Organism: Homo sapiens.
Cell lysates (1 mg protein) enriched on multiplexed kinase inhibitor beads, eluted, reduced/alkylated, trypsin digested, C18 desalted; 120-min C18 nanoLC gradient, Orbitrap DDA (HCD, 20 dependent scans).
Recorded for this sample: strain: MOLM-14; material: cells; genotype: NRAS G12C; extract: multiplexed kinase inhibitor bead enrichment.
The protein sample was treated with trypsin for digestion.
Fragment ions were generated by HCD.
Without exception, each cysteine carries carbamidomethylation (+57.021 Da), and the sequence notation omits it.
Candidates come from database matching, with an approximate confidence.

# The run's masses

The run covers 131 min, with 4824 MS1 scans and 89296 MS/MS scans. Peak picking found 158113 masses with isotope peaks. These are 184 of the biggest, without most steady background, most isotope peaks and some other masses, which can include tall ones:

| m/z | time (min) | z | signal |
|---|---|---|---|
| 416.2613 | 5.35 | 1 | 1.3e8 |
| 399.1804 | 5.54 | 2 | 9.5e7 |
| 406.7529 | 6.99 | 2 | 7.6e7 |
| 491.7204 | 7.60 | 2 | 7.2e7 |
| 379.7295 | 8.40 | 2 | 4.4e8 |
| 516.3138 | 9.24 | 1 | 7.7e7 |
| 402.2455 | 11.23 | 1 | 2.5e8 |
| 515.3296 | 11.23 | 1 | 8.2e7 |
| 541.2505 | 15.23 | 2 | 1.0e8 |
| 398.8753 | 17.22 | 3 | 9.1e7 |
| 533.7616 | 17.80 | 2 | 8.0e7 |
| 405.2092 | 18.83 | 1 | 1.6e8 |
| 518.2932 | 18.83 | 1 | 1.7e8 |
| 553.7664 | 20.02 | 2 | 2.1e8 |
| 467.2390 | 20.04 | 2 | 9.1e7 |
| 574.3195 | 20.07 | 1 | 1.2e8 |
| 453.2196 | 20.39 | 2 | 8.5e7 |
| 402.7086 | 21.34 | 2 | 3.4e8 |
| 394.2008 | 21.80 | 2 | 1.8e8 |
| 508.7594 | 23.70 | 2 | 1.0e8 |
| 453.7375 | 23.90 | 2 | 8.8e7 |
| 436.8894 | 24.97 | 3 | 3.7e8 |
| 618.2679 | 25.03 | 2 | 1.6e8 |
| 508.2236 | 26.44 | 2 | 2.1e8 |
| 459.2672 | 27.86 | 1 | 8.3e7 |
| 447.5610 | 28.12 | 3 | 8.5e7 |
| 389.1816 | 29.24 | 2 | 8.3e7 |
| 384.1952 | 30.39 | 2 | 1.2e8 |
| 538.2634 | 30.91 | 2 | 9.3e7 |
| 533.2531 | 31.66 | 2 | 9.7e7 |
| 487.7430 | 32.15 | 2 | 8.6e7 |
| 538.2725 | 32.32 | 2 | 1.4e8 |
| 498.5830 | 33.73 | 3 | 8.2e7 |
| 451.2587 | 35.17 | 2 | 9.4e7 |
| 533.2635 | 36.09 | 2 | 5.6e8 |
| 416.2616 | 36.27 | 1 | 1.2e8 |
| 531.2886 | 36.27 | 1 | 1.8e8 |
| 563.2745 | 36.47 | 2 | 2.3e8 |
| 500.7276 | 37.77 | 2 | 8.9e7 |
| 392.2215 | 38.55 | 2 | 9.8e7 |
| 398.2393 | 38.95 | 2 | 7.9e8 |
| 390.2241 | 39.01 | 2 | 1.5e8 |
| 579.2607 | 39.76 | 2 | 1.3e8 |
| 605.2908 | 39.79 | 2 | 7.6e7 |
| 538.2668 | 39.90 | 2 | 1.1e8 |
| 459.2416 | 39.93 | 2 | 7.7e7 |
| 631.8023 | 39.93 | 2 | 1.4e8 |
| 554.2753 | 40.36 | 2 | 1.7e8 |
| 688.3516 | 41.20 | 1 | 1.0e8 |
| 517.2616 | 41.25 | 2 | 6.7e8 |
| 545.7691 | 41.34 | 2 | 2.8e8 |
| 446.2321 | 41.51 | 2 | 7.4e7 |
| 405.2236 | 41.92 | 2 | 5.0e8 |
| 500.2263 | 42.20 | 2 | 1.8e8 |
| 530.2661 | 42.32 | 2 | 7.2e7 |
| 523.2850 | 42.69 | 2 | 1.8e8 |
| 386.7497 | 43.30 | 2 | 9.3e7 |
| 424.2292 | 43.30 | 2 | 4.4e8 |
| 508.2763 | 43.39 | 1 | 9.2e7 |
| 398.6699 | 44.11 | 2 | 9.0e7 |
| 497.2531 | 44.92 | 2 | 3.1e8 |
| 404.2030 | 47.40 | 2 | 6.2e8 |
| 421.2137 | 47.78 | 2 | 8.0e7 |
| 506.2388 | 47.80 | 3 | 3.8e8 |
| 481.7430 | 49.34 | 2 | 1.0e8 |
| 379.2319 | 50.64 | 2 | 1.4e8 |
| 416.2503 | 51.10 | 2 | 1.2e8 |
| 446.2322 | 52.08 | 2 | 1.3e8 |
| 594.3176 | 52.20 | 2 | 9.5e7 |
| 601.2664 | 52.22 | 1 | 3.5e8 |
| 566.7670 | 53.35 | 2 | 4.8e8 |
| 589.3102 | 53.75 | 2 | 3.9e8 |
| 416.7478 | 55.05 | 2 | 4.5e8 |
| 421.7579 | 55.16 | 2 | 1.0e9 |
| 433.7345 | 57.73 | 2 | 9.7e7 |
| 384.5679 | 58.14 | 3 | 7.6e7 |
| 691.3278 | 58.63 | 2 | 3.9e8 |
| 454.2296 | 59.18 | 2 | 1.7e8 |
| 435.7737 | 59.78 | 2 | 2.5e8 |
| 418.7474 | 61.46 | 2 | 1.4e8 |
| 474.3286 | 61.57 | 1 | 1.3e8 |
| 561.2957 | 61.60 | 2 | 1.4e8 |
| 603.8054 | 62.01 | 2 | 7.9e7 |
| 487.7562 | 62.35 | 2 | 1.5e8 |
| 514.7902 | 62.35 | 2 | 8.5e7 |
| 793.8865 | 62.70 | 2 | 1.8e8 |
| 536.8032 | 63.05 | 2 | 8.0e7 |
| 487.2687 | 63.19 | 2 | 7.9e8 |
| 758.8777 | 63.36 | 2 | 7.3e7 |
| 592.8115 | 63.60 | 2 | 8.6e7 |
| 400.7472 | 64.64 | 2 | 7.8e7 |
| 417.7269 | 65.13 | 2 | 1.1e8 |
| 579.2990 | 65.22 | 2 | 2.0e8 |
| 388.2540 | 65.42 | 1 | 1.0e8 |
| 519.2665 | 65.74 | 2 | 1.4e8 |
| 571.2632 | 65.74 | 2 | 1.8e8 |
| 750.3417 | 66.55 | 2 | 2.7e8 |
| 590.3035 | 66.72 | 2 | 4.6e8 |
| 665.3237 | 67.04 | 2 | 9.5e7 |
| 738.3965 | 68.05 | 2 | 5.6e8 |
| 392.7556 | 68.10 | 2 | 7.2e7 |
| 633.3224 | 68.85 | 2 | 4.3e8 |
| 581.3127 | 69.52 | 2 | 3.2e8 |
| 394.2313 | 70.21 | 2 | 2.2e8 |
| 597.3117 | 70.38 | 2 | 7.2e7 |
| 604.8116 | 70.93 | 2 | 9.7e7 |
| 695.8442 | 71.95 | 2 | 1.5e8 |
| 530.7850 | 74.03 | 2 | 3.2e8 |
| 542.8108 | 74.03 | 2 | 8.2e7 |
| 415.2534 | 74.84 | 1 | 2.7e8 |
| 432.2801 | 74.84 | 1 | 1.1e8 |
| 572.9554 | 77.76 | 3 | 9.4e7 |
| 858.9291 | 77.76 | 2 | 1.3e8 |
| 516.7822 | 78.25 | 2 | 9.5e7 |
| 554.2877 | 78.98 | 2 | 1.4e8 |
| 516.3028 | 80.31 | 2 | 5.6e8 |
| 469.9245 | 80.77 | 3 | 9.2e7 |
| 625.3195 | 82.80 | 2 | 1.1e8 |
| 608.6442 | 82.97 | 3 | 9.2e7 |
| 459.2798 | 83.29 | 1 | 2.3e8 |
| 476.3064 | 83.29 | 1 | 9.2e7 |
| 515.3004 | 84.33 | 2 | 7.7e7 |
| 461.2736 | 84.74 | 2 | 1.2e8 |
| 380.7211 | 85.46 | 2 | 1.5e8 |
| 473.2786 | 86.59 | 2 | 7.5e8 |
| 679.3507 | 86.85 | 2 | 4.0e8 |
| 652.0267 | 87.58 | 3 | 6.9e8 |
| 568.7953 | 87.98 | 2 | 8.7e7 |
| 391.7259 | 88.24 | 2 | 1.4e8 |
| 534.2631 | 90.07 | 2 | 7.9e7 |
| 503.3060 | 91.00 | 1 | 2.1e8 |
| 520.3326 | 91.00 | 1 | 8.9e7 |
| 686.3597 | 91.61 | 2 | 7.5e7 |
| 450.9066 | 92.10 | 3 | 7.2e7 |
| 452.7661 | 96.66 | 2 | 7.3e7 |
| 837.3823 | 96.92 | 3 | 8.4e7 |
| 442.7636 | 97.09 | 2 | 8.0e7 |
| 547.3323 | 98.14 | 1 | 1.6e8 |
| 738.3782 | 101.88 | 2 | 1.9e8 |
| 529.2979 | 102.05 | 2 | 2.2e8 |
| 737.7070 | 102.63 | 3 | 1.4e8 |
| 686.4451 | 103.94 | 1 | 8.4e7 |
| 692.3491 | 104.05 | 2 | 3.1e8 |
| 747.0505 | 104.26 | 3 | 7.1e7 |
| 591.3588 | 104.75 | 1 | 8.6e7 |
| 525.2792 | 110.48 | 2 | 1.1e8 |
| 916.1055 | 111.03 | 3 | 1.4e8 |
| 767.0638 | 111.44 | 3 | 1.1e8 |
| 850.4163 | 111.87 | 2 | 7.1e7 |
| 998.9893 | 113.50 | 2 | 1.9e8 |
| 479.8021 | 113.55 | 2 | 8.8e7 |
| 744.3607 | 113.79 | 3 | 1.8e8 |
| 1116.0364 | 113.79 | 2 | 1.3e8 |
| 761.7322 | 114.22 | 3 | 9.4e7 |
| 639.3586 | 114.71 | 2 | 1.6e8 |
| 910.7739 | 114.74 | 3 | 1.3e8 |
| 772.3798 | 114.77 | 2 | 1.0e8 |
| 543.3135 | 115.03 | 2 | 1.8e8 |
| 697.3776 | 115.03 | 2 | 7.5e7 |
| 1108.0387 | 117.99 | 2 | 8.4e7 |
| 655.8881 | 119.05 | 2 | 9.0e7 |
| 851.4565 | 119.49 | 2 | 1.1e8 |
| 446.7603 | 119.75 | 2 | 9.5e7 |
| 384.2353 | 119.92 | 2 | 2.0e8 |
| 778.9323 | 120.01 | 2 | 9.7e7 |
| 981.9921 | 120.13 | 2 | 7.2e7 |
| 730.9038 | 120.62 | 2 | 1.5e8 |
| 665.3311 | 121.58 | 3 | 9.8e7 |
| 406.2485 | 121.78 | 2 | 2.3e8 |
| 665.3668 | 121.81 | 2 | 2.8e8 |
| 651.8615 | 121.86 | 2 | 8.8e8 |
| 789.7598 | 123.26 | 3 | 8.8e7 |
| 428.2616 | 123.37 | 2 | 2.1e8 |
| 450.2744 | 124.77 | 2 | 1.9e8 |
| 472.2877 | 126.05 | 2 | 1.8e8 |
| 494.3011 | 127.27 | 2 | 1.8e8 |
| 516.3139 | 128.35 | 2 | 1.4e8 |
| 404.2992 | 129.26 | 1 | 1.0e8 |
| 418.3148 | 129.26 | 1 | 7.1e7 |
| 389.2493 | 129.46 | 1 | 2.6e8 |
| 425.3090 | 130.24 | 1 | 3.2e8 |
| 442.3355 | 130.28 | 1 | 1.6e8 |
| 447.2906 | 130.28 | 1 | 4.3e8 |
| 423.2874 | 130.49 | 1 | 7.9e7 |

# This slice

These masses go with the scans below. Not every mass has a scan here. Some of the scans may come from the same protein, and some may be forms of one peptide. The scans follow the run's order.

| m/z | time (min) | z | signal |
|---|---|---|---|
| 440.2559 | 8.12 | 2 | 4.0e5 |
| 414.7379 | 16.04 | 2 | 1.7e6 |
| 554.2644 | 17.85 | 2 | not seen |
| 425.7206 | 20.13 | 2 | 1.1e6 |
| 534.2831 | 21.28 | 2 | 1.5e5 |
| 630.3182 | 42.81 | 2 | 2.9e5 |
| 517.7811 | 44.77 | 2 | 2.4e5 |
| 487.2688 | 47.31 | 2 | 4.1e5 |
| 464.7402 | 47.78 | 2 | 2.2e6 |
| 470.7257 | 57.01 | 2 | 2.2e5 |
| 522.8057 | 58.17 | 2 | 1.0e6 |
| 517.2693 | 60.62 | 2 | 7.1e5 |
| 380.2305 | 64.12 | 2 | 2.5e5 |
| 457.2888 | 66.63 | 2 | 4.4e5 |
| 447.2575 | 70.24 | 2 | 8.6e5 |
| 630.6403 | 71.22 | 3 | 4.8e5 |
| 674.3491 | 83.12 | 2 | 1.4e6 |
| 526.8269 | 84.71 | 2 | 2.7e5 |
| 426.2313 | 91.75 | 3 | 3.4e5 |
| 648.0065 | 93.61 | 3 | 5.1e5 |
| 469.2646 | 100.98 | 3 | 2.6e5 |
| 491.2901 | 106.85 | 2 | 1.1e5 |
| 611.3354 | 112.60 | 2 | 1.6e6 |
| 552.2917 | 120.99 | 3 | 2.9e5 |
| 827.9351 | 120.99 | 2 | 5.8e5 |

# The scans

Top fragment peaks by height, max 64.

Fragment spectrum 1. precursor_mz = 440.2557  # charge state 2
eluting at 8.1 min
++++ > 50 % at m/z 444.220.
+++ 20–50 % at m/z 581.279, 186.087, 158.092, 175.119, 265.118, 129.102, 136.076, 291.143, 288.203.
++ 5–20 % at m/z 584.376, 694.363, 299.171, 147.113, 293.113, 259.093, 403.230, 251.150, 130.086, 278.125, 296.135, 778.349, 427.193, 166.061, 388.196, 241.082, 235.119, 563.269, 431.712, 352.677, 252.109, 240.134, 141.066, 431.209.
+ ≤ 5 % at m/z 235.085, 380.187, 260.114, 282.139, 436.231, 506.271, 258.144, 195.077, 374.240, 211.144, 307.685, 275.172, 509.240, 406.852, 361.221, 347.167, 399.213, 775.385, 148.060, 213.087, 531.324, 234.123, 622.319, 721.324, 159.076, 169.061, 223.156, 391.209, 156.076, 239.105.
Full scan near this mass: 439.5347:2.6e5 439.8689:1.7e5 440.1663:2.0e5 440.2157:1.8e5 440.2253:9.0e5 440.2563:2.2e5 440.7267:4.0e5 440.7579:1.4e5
Potential peptides:
#1 ASHPIVQK: good, 90%
From: Midasin (MDN1, Q9NU22)
Assigned peaks:
147.113  y1 +K
275.172  y2 +Q
374.240  y3 +V
584.376  y5 +PI
361.221  y6++ +H
159.076  b2 +AS
296.135  b3 +H
506.271  b5 +PI
129.102  y1-H2O
130.086  y1-NH3
258.144  y2-NH3
141.066  b2-H2O
278.125  b3-H2O

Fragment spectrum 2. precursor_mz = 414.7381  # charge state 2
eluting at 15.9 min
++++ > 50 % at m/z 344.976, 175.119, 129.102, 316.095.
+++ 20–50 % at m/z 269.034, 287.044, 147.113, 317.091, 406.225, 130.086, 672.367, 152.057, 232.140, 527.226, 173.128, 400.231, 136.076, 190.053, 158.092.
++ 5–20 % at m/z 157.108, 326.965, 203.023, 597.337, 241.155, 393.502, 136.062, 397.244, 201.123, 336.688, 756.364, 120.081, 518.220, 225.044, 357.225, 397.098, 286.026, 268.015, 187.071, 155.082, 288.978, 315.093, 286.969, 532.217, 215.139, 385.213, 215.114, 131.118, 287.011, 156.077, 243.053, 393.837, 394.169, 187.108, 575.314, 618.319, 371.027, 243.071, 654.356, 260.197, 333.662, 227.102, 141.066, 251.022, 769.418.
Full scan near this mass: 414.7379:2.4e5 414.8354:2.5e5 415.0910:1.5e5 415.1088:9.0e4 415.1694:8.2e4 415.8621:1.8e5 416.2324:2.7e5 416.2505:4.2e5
Potential peptides:
#1 RPTLEGR: good, 95%
From: Midasin (MDN1, Q9NU22)
Assigned peaks:
175.119  y1 +R
232.140  y2 +G
575.314  y5 +TLE
672.367  y6 +P
336.688  y6++
597.337  b5
654.356  b6 +G
157.108  y1-H2O
158.092  y1-NH3
215.114  y2-NH3
406.225  prec-NH3++

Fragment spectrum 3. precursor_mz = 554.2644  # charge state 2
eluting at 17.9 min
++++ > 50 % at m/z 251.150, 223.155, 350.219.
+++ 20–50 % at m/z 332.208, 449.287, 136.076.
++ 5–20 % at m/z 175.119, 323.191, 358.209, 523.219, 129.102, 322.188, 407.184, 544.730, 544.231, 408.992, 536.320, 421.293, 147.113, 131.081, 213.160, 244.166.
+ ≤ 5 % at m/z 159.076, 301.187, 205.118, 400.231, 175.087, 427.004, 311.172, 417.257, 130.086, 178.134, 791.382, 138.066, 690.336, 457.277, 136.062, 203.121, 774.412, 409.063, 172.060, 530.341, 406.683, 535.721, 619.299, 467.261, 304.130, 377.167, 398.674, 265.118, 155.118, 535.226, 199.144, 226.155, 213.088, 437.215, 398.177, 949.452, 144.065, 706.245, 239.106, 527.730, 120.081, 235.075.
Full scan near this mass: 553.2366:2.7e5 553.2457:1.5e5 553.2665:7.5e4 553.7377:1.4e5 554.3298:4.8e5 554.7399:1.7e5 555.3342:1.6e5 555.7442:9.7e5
Potential peptides:
#1 SAGTTAMNAQR: tentative, 55%
From: Midasin (MDN1, Q9NU22), if the peptide is right
Assigned peaks:
175.119  y1 +R
619.299  y5
690.336  y6 +A
791.382  y7 +T
949.452  y9 +GT
159.076  b2 +SA
131.081  a2

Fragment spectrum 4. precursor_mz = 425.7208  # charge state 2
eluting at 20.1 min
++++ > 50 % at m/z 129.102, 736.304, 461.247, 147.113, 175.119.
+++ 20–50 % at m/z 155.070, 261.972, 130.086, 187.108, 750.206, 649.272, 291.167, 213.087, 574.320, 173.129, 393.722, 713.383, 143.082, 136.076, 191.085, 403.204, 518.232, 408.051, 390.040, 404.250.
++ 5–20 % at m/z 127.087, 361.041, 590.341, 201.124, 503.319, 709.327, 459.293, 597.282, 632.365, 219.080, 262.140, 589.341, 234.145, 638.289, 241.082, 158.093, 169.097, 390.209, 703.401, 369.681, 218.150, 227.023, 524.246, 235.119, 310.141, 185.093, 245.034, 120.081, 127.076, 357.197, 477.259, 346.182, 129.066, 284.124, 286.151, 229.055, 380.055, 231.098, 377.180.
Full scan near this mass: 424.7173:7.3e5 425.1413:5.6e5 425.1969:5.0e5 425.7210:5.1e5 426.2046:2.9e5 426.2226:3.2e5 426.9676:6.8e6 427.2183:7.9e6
Potential peptides:
#1 M(+15.99)AEVIGSK: firm, 99%
From: Midasin (MDN1, Q9NU22)
Assigned peaks:
147.113  y1 +K
234.145  y2 +S
291.167  y3 +G
404.250  y4 +I
503.319  y5 +V
632.365  y6 +E
703.401  y7 +A
219.080  b2 +M(+15.99)A
129.102  y1-H2O
130.086  y1-NH3
284.124  b3-CH4SO
191.085  a2
393.722  prec-CH4SO++

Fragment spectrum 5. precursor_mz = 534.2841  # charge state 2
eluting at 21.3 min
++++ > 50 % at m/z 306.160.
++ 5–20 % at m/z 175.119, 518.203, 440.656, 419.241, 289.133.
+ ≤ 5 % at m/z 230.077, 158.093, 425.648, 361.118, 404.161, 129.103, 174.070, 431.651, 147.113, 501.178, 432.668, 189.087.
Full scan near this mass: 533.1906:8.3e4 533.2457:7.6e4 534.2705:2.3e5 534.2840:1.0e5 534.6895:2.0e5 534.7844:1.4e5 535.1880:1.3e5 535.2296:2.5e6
Potential peptides:
#1 QSEAVHLQR: tentative, 60%
From: Midasin (MDN1, Q9NU22), if the peptide is right
Assigned peaks:
175.119  y1 +R
158.093  y1-NH3

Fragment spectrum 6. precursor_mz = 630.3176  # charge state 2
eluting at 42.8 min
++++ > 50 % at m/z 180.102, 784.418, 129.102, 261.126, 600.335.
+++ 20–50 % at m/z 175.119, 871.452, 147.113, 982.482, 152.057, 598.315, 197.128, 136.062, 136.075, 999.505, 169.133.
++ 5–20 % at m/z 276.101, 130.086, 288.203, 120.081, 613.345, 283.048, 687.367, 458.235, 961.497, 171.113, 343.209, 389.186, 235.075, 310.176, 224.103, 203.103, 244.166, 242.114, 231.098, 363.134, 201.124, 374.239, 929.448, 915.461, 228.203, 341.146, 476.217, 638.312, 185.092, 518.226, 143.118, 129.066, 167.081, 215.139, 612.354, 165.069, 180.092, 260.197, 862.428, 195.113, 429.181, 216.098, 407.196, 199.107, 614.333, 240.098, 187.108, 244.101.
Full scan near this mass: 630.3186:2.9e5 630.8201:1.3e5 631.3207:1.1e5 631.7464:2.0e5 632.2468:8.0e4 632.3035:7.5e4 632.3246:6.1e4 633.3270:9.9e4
Potential peptides:
#1 IM(+15.99)QSPSPENLK: firm, 99%
From: Midasin (MDN1, Q9NU22)
Assigned peaks:
147.113  y1 +K
260.197  y2 +L
374.239  y3 +N
600.335  y5 +PE
687.367  y6 +S
784.418  y7 +P
871.452  y8 +S
999.505  y9 +Q
261.126  b2 +IM(+15.99)
389.186  b3 +Q
476.217  b4 +S
129.102  y1-H2O
130.086  y1-NH3
982.482  y9-NH3
197.128  b2-CH4SO
598.315  prec-CH4SO++
341.146  int PEN
363.134  int M(+15.99)QS
638.312  int PSPENL

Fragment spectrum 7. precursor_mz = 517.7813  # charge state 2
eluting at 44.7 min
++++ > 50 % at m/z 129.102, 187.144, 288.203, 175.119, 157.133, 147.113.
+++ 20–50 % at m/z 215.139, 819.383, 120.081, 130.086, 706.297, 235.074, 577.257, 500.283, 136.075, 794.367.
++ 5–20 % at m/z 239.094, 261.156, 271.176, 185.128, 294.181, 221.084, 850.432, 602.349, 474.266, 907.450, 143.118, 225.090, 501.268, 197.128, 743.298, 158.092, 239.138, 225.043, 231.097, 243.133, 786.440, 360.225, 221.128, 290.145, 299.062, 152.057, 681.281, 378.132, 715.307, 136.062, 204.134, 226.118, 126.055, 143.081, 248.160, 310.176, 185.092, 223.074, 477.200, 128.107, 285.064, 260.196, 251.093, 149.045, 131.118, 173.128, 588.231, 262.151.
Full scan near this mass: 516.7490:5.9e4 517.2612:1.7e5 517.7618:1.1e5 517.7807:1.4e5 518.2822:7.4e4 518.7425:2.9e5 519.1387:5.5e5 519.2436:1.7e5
Potential peptides:
#1 AITM(+15.99)EIVNK: firm, 99%
From: Midasin (MDN1, Q9NU22)
Assigned peaks:
147.113  y1 +K
261.156  y2 +N
360.225  y3 +V
602.349  y5 +EI
850.432  y7 +TM(+15.99)
185.128  b2 +AI
129.102  y1-H2O
130.086  y1-NH3
157.133  a2

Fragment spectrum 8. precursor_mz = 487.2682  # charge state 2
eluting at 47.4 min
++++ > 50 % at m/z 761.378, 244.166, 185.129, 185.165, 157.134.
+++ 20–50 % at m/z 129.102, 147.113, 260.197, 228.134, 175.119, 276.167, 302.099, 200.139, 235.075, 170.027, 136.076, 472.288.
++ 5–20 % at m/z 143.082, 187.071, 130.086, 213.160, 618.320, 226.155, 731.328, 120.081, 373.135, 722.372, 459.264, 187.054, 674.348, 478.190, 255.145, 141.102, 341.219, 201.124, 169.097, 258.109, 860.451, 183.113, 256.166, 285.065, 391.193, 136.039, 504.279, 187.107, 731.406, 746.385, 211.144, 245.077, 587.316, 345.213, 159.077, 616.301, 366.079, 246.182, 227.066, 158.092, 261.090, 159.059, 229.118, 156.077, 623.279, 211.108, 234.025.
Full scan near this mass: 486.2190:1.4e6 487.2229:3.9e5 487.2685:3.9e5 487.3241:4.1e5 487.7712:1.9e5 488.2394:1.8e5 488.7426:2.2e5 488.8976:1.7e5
Potential peptides:
#1 LVSSDLSPR: firm, 99%
From: Midasin (MDN1, Q9NU22)
Assigned peaks:
175.119  y1 +R
472.288  y4 +LSP
587.316  y5 +D
674.348  y6 +S
761.378  y7 +S
860.451  y8 +V
213.160  b2 +LV
158.092  y1-NH3
255.145  y2-NH3
228.134  y4-NH3++
185.165  a2

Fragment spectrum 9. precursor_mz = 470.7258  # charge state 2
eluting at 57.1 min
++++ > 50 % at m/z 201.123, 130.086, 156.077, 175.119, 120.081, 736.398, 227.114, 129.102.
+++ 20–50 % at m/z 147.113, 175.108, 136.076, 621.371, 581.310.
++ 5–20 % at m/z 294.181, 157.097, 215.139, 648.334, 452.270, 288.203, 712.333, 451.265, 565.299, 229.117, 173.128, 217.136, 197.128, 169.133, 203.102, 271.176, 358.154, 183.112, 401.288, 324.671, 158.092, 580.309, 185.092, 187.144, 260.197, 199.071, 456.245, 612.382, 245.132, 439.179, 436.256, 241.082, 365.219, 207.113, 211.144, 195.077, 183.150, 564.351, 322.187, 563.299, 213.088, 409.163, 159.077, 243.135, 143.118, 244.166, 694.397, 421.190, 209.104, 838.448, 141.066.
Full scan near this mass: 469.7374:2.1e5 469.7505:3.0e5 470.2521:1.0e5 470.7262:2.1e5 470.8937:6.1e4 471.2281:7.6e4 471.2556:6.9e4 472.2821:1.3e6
Potential peptides:
#1 DLM(+15.99)EAAFK: firm, 99%
From: Midasin (MDN1, Q9NU22)
Assigned peaks:
147.113  y1 +K
294.181  y2 +F
365.219  y3 +A
436.256  y4 +A
565.299  y5 +E
712.333  y6 +M(+15.99)
229.117  b2 +DL
129.102  y1-H2O
130.086  y1-NH3
648.334  y6-CH4SO
201.123  a2
120.081  imm. F
Probable second peptide in the scan: TTDGYLLR [z=2] - y1 175.119, b2 203.102, y2 288.203, y3 401.288, y4 564.351, y5 621.371, y6 736.398

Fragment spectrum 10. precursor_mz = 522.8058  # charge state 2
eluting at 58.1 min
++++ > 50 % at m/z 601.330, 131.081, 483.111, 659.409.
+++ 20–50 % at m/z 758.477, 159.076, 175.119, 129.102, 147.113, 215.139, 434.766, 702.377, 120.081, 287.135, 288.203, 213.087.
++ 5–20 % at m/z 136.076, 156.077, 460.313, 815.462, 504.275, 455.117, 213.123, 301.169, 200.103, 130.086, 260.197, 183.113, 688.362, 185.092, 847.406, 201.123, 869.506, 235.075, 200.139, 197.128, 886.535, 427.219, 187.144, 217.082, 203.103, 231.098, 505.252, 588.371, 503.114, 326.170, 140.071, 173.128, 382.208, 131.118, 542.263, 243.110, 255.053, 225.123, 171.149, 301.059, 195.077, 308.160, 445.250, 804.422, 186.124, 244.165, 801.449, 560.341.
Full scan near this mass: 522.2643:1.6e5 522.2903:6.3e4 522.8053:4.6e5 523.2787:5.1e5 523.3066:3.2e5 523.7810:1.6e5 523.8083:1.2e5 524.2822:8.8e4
Potential peptides:
#1 SAQVAQSLLK: firm, 99%
From: Midasin (MDN1, Q9NU22)
Assigned peaks:
147.113  y1 +K
260.197  y2 +L
460.313  y4 +SL
588.371  y5 +Q
659.409  y6 +A
758.477  y7 +V
886.535  y8 +Q
159.076  b2 +SA
287.135  b3 +Q
129.102  y1-H2O
130.086  y1-NH3
869.506  y8-NH3
434.766  y8-H2O++
131.081  a2

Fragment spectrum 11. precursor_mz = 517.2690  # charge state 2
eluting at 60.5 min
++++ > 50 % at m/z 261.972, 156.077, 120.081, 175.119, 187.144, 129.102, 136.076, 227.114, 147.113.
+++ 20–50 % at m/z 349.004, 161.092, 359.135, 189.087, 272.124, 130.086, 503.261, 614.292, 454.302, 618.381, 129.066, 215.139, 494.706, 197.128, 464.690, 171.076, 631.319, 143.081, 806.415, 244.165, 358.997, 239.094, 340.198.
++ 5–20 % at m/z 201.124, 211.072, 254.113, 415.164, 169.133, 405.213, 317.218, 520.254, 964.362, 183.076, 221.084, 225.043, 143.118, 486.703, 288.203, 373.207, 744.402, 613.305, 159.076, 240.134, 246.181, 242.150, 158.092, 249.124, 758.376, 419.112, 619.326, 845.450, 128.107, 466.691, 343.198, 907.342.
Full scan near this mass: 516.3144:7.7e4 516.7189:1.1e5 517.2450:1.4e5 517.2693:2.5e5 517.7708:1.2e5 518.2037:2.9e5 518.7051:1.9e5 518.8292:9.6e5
Potential peptides:
#1 TSTIQYLAH: firm, 99%
From: Midasin (MDN1, Q9NU22)
Assigned peaks:
156.077  y1 +H
227.114  y2 +A
340.198  y3 +L
503.261  y4 +Y
631.319  y5 +Q
744.402  y6 +I
845.450  y7 +T
189.087  b2 +TS
614.292  y5-NH3
171.076  b2-H2O
272.124  b3-H2O
161.092  a2
343.198  int TIQ
405.213  int IQY
136.076  imm. Y

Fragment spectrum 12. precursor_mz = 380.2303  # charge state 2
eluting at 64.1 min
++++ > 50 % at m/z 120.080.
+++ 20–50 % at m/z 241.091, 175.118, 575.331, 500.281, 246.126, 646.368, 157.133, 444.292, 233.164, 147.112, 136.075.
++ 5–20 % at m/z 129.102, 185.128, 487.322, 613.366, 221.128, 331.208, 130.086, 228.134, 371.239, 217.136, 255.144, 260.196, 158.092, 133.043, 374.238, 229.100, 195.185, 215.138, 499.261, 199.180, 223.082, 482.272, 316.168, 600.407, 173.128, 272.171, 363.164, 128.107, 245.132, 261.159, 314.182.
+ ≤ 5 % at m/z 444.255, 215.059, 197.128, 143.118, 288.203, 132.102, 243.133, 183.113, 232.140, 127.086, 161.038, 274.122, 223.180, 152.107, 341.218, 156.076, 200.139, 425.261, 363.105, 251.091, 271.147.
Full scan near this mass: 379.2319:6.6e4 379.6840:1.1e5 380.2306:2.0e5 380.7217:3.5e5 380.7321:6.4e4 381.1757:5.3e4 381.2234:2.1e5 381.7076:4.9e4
Potential peptides:
#1 LAMLVGR: firm, 99%
From: Midasin (MDN1, Q9NU22)
Assigned peaks:
175.118  y1 +R
232.140  y2 +G
331.208  y3 +V
444.292  y4 +L
575.331  y5 +M
646.368  y6 +A
185.128  b2 +LA
316.168  b3 +M
158.092  y1-NH3
314.182  y3-NH3
157.133  a2

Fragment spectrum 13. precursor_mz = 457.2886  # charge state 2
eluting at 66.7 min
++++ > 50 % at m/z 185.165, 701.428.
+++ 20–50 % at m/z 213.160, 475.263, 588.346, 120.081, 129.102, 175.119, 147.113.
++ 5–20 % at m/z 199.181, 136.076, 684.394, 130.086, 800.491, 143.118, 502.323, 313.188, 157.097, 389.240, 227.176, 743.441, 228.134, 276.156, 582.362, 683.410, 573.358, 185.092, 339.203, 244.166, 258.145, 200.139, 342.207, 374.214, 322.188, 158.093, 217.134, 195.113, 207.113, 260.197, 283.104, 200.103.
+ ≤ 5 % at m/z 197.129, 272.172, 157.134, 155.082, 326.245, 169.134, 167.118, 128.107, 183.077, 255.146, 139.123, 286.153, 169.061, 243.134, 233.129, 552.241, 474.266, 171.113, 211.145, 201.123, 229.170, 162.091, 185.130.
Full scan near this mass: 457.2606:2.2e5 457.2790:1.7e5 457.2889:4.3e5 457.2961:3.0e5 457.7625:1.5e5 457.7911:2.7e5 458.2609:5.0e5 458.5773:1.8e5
Potential peptides:
#1 LVQALLEK: firm, 99%
From: Midasin (MDN1, Q9NU22)
Assigned peaks:
147.113  y1 +K
276.156  y2 +E
389.240  y3 +L
502.323  y4 +L
573.358  y5 +A
800.491  y7 +VQ
213.160  b2 +LV
129.102  y1-H2O
130.086  y1-NH3
258.145  y2-H2O
683.410  y6-H2O
684.394  y6-NH3
342.207  y6-H2O++
185.165  a2
157.134  int AL-CO
185.130  int AL
199.181  int LL-CO
200.103  int QA
200.139  int VQ-CO
227.176  int LL
228.134  int VQ
243.134  int LE
313.188  int QAL

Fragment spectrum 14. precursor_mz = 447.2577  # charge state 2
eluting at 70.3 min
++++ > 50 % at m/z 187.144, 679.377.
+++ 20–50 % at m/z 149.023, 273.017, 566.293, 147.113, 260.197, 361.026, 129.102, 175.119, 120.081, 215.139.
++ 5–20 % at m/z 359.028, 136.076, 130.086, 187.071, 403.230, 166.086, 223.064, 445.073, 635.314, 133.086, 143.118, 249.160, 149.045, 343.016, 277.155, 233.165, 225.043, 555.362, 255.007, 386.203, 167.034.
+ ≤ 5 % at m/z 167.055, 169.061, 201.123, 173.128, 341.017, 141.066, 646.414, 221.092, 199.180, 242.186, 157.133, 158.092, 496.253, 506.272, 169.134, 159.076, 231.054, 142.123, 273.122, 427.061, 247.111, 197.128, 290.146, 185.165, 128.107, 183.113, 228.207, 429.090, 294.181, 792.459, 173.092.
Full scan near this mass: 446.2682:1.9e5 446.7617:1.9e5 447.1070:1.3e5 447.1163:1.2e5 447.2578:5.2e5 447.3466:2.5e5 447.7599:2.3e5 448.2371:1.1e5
Potential peptides:
#1 TIIYLDR: firm, 99%
From: Midasin (MDN1, Q9NU22)
Assigned peaks:
175.119  y1 +R
290.146  y2 +D
403.230  y3 +L
566.293  y4 +Y
679.377  y5 +I
792.459  y6 +I
215.139  b2 +TI
158.092  y1-NH3
273.122  y2-NH3
386.203  y3-NH3
197.128  b2-H2O
187.144  a2
136.076  imm. Y

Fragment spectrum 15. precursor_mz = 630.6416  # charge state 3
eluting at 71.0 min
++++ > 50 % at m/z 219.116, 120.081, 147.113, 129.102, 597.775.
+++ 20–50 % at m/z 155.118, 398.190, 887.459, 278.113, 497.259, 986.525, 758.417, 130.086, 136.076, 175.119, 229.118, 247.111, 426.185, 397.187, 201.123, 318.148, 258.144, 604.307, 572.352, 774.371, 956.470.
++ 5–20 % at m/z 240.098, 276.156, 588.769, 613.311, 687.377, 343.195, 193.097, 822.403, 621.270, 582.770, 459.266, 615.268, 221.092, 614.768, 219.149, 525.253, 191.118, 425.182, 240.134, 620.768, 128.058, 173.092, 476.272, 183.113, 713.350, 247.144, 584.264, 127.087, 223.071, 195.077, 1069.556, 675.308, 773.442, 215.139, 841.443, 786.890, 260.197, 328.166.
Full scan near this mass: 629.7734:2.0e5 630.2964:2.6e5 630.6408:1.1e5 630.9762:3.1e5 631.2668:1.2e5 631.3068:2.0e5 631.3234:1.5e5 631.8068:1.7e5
Potential peptides:
#1 M(+15.99)VAFNNQIDHEVTVEK: firm, 99%
From: Midasin (MDN1, Q9NU22)
Assigned peaks:
147.113  y1 +K
276.156  y2 +E
476.272  y4 +TV
841.443  y7 +HEV
956.470  y8 +D
1069.556  y9 +I
713.350  y12++ +NNQ
786.890  y13++ +F
822.403  y14++ +A
247.111  b2 +M(+15.99)V
318.148  b3 +A
129.102  y1-H2O
130.086  y1-NH3
258.144  y2-H2O
183.113  b2-CH4SO
219.116  a2
120.081  imm. F

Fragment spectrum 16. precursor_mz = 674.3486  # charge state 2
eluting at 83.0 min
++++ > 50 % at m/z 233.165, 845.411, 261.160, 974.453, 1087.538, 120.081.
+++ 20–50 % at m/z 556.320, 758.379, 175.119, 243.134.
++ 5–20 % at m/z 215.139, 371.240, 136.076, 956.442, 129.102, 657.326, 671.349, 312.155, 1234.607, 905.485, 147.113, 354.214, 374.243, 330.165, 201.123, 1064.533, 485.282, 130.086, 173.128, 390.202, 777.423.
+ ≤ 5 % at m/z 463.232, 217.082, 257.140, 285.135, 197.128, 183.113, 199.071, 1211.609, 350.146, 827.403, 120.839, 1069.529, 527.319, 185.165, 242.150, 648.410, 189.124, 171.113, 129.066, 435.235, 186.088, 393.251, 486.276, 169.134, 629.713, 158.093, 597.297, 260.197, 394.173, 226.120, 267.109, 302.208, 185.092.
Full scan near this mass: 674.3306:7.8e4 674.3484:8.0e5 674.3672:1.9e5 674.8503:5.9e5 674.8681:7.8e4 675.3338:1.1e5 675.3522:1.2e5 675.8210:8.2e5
Potential peptides:
#1 LFLESSDANPVR: firm, 99%
From: Midasin (MDN1, Q9NU22)
Assigned peaks:
175.119  y1 +R
371.240  y3 +PV
485.282  y4 +N
556.320  y5 +A
671.349  y6 +D
758.379  y7 +S
845.411  y8 +S
974.453  y9 +E
1087.538  y10 +L
1234.607  y11 +F
261.160  b2 +LF
374.243  b3 +L
158.093  y1-NH3
354.214  y3-NH3
827.403  y8-H2O
956.442  y9-H2O
1069.529  y10-H2O
233.165  a2
169.134  int PV-CO
186.088  int AN
197.128  int PV
199.071  int ES-H2O
215.139  int LE-CO
217.082  int ES
243.134  int LE
312.155  int LES-H2O
330.165  int LES
390.202  int FLE
120.081  imm. F

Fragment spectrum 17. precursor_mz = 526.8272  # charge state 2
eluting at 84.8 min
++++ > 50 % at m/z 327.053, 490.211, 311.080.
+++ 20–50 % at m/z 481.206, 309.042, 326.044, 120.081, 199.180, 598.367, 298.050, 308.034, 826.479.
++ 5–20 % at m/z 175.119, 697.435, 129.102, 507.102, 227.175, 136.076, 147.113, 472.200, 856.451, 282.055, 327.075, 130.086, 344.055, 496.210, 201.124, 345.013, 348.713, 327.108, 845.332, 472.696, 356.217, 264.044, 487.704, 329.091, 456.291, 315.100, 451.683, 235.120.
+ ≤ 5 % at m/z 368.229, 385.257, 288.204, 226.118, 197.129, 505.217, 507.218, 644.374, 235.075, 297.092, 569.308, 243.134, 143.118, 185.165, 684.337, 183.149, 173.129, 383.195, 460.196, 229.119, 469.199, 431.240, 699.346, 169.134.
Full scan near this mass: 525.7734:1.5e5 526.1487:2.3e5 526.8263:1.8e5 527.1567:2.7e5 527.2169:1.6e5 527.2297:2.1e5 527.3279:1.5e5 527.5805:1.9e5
Potential peptides:
#1 LLEVAAAPLR: firm, 99%
From: Midasin (MDN1, Q9NU22)
Assigned peaks:
175.119  y1 +R
288.204  y2 +L
385.257  y3 +P
456.291  y4 +A
598.367  y6 +AA
697.435  y7 +V
826.479  y8 +E
227.175  b2 +LL
356.217  b3 +E
368.229  y3-NH3
199.180  a2

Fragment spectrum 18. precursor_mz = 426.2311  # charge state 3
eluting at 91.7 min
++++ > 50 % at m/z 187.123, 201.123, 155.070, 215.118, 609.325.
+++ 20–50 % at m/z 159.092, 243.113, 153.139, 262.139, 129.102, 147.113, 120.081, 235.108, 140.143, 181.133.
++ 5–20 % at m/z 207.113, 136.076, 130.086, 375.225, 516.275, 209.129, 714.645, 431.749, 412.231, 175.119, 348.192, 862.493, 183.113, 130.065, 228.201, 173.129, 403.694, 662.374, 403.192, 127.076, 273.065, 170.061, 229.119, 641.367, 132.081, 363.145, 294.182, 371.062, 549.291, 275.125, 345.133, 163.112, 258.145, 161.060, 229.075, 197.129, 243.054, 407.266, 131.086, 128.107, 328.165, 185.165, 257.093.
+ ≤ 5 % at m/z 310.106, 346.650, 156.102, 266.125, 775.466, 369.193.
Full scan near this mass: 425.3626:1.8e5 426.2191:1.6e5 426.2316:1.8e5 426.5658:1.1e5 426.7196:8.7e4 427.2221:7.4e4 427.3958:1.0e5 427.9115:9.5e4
Potential peptides:
#1 DLWSLLHHQK: firm, 99%
From: Midasin (MDN1, Q9NU22)
Assigned peaks:
147.113  y1 +K
412.231  y3 +HQ
549.291  y4 +H
662.374  y5 +L
775.466  y6 +L
862.493  y7 +S
431.749  y7++
229.119  b2 +DL
129.102  y1-H2O
130.086  y1-NH3
258.145  y2-NH3
516.275  y8-NH3++
201.123  a2
159.092  imm. W

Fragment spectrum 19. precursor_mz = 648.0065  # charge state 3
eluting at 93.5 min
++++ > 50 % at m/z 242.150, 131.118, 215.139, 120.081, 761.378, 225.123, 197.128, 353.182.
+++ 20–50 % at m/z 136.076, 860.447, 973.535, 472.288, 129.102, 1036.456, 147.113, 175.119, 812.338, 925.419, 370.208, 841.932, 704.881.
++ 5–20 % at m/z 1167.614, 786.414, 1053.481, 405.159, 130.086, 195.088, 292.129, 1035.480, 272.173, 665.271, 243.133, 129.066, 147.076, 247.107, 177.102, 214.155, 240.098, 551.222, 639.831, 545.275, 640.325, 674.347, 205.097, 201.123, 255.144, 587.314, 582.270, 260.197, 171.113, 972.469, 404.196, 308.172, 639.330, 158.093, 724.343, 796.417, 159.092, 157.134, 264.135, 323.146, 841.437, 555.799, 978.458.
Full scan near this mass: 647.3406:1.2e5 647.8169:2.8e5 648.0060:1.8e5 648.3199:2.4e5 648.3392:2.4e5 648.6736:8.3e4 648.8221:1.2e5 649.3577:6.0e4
Compared with scan 8, the neutral mass is about 968.48 Da heavier. Shared peaks include that scan's y1, y4, y5, y6, y7 and y8.
Potential peptides:
#1 ELQYLQGHLVSSDLSPR: firm, 99%
From: Midasin (MDN1, Q9NU22)
Assigned peaks:
175.119  y1 +R
272.173  y2 +P
472.288  y4 +LS
587.314  y5 +D
674.347  y6 +S
761.378  y7 +S
860.447  y8 +V
973.535  y9 +L
555.799  y10++ +H
1167.614  y11 +G
704.881  y13++ +LQ
786.414  y14++ +Y
243.133  b2 +EL
158.093  y1-NH3
255.144  y2-NH3
639.330  y12-H2O++
639.831  y12-NH3++
841.437  y15-H2O++
841.932  y15-NH3++
225.123  b2-H2O
353.182  b3-H2O
215.139  a2
195.088  int GH
201.123  int LS
214.155  int LQ-CO
242.150  int LQ
264.135  int QY-CO
292.129  int QY
308.172  int GHL
323.146  int QGH
136.076  imm. Y

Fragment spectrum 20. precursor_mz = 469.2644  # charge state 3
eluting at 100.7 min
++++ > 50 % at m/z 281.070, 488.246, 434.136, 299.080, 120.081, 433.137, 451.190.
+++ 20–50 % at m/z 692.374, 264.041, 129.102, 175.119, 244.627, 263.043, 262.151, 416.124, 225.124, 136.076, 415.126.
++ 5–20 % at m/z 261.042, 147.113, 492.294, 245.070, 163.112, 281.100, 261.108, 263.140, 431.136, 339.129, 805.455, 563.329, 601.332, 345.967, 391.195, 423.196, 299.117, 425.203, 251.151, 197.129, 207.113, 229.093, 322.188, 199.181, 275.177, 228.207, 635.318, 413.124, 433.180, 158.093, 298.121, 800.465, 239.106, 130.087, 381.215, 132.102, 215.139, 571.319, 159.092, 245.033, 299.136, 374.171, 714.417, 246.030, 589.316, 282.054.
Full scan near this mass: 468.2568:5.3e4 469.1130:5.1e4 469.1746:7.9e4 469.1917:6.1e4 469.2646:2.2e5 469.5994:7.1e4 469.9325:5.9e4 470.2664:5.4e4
Potential peptides:
#1 HLAGLAELLPESR: firm, 99%
From: Midasin (MDN1, Q9NU22)
Assigned peaks:
175.119  y1 +R
262.151  y2 +S
391.195  y3 +E
488.246  y4 +P
244.627  y4++
601.332  y5 +L
714.417  y6 +L
251.151  b2 +HL
322.188  b3 +A
492.294  b5 +GL
563.329  b6 +A
692.374  b7 +E
805.455  b8 +L
158.093  y1-NH3
374.171  y3-NH3

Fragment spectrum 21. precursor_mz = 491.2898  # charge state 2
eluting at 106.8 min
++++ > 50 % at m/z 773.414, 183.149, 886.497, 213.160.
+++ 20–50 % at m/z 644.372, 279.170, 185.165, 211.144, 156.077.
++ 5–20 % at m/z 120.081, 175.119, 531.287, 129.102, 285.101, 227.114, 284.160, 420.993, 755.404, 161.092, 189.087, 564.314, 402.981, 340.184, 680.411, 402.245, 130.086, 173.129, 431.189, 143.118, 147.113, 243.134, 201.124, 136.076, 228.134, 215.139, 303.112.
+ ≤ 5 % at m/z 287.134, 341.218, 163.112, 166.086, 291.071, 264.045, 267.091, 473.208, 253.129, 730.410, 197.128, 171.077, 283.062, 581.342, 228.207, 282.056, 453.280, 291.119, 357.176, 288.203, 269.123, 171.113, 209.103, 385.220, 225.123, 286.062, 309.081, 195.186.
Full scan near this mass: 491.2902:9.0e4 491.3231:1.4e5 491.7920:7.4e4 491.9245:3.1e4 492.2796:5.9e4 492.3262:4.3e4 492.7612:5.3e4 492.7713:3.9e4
Potential peptides:
#1 TSLVQLLAH: good, 90%
From: Midasin (MDN1, Q9NU22)
Assigned peaks:
156.077  y1 +H
227.114  y2 +A
453.280  y4 +LL
581.342  y5 +Q
680.411  y6 +V
189.087  b2 +TS
209.103  y2-H2O
564.314  y5-NH3
171.077  b2-H2O
284.160  b3-H2O
161.092  a2

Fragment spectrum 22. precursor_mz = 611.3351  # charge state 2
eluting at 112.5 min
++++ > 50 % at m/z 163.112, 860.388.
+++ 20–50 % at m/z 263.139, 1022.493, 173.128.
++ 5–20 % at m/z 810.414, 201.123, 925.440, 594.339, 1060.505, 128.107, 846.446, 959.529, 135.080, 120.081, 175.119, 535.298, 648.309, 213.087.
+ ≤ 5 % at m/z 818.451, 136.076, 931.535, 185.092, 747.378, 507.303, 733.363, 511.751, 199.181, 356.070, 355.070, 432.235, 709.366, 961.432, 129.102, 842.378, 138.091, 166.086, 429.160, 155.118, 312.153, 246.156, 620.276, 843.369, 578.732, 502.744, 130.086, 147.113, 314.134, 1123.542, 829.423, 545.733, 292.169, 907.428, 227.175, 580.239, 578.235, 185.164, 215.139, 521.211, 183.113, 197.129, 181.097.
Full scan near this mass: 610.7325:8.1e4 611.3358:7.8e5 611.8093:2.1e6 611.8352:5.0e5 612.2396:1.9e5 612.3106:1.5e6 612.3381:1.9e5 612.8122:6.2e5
Potential peptides:
#1 LIGNHPDVLPF: firm, 98%
From: Midasin (MDN1, Q9NU22)
Assigned peaks:
166.086  y1 +F
263.139  y2 +P
227.175  b2 +LI
535.298  b5 +GNH
747.378  b7 +PD
846.446  b8 +V
959.529  b9 +L
829.423  b8-NH3
199.181  a2
507.303  a5
818.451  a8
931.535  a9
120.081  imm. F

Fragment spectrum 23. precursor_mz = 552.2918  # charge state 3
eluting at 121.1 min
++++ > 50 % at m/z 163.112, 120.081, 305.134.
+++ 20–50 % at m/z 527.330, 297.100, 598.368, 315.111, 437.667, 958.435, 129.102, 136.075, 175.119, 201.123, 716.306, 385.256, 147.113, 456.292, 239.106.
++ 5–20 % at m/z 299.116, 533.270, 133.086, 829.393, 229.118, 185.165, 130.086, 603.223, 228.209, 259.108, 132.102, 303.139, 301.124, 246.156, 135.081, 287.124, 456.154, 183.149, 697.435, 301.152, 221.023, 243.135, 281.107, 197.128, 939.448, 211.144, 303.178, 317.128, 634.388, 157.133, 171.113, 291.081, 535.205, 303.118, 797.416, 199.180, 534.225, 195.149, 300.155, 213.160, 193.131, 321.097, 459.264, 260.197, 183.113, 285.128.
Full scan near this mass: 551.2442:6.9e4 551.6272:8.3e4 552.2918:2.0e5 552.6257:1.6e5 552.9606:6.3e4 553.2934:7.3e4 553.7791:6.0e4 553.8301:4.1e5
Relative to scan 17, this peptide measures about 602.21 Da heavier. Shared peaks include that scan's y1, y3, y4, y6 and y7. Shifted by that mass: that scan's b2 to 829.393 (b6 here), b3 to 958.435 (b7 here).
Potential peptides:
#1 (+42.01)-M(+15.99)EHFLLEVAAAPLR: firm, 99%
From: Midasin (MDN1, Q9NU22)
Assigned peaks:
175.119  y1 +R
385.256  y3 +PL
193.131  y3++
456.292  y4 +A
527.330  y5 +A
598.368  y6 +A
697.435  y7 +V
456.154  b3 +(+42.01)-M(+15.99)EH
603.223  b4 +F
716.306  b5 +L
829.393  b6 +L
958.435  b7 +E
300.155  int EVA
120.081  imm. F

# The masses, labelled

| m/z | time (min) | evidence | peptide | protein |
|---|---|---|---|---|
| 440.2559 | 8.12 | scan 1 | ASHPIVQK | MDN1 |
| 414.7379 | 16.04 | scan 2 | RPTLEGR | MDN1 |
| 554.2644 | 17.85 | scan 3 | SAGTTAMNAQR (uncertain) | MDN1, if the peptide is right |
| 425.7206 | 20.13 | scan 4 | M(+15.99)AEVIGSK | MDN1 |
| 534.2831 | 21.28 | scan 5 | QSEAVHLQR (uncertain) | MDN1, if the peptide is right |
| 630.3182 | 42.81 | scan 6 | IM(+15.99)QSPSPENLK | MDN1 |
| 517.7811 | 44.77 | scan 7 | AITM(+15.99)EIVNK | MDN1 |
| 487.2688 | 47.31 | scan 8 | LVSSDLSPR | MDN1 |
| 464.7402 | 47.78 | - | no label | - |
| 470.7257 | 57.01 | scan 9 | DLM(+15.99)EAAFK | MDN1 |
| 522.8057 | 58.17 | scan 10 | SAQVAQSLLK | MDN1 |
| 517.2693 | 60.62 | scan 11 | TSTIQYLAH | MDN1 |
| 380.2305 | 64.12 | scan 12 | LAMLVGR | MDN1 |
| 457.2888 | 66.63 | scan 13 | LVQALLEK | MDN1 |
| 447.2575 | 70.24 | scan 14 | TIIYLDR | MDN1 |
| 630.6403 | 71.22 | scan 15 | M(+15.99)VAFNNQIDHEVTVEK | MDN1 |
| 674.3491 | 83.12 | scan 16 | LFLESSDANPVR | MDN1 |
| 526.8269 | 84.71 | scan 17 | LLEVAAAPLR | MDN1 |
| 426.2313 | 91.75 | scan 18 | DLWSLLHHQK | MDN1 |
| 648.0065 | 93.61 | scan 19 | ELQYLQGHLVSSDLSPR | MDN1 |
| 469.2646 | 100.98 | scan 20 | HLAGLAELLPESR | MDN1 |
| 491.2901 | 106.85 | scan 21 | TSLVQLLAH | MDN1 |
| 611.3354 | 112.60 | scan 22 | LIGNHPDVLPF | MDN1 |
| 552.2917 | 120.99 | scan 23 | (+42.01)-M(+15.99)EHFLLEVAAAPLR | MDN1 |
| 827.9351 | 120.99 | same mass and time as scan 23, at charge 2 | (+42.01)-M(+15.99)EHFLLEVAAAPLR | MDN1 |

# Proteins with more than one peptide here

- Scans 1, 2, 4, 6, 7, 8, 9, 10, 11, 12, 13, 14, 15, 16, 17, 18, 19, 20, 21, 22 and 23: 21 peptides of Midasin (MDN1, Q9NU22). These scans cover residues 1-14, 101-111, 126-137, 147-154, 250-266, 537-543, 593-600, 684-692, 1001-1008, 1372-1378, 1920-1935, 2073-2081, 2165-2173, 2407-2414, 2489-2499, 2634-2640, 2990-2999, 3142-3154 and 3361-3370 of its 5596 residues. Scans 3 and 5 may belong here too.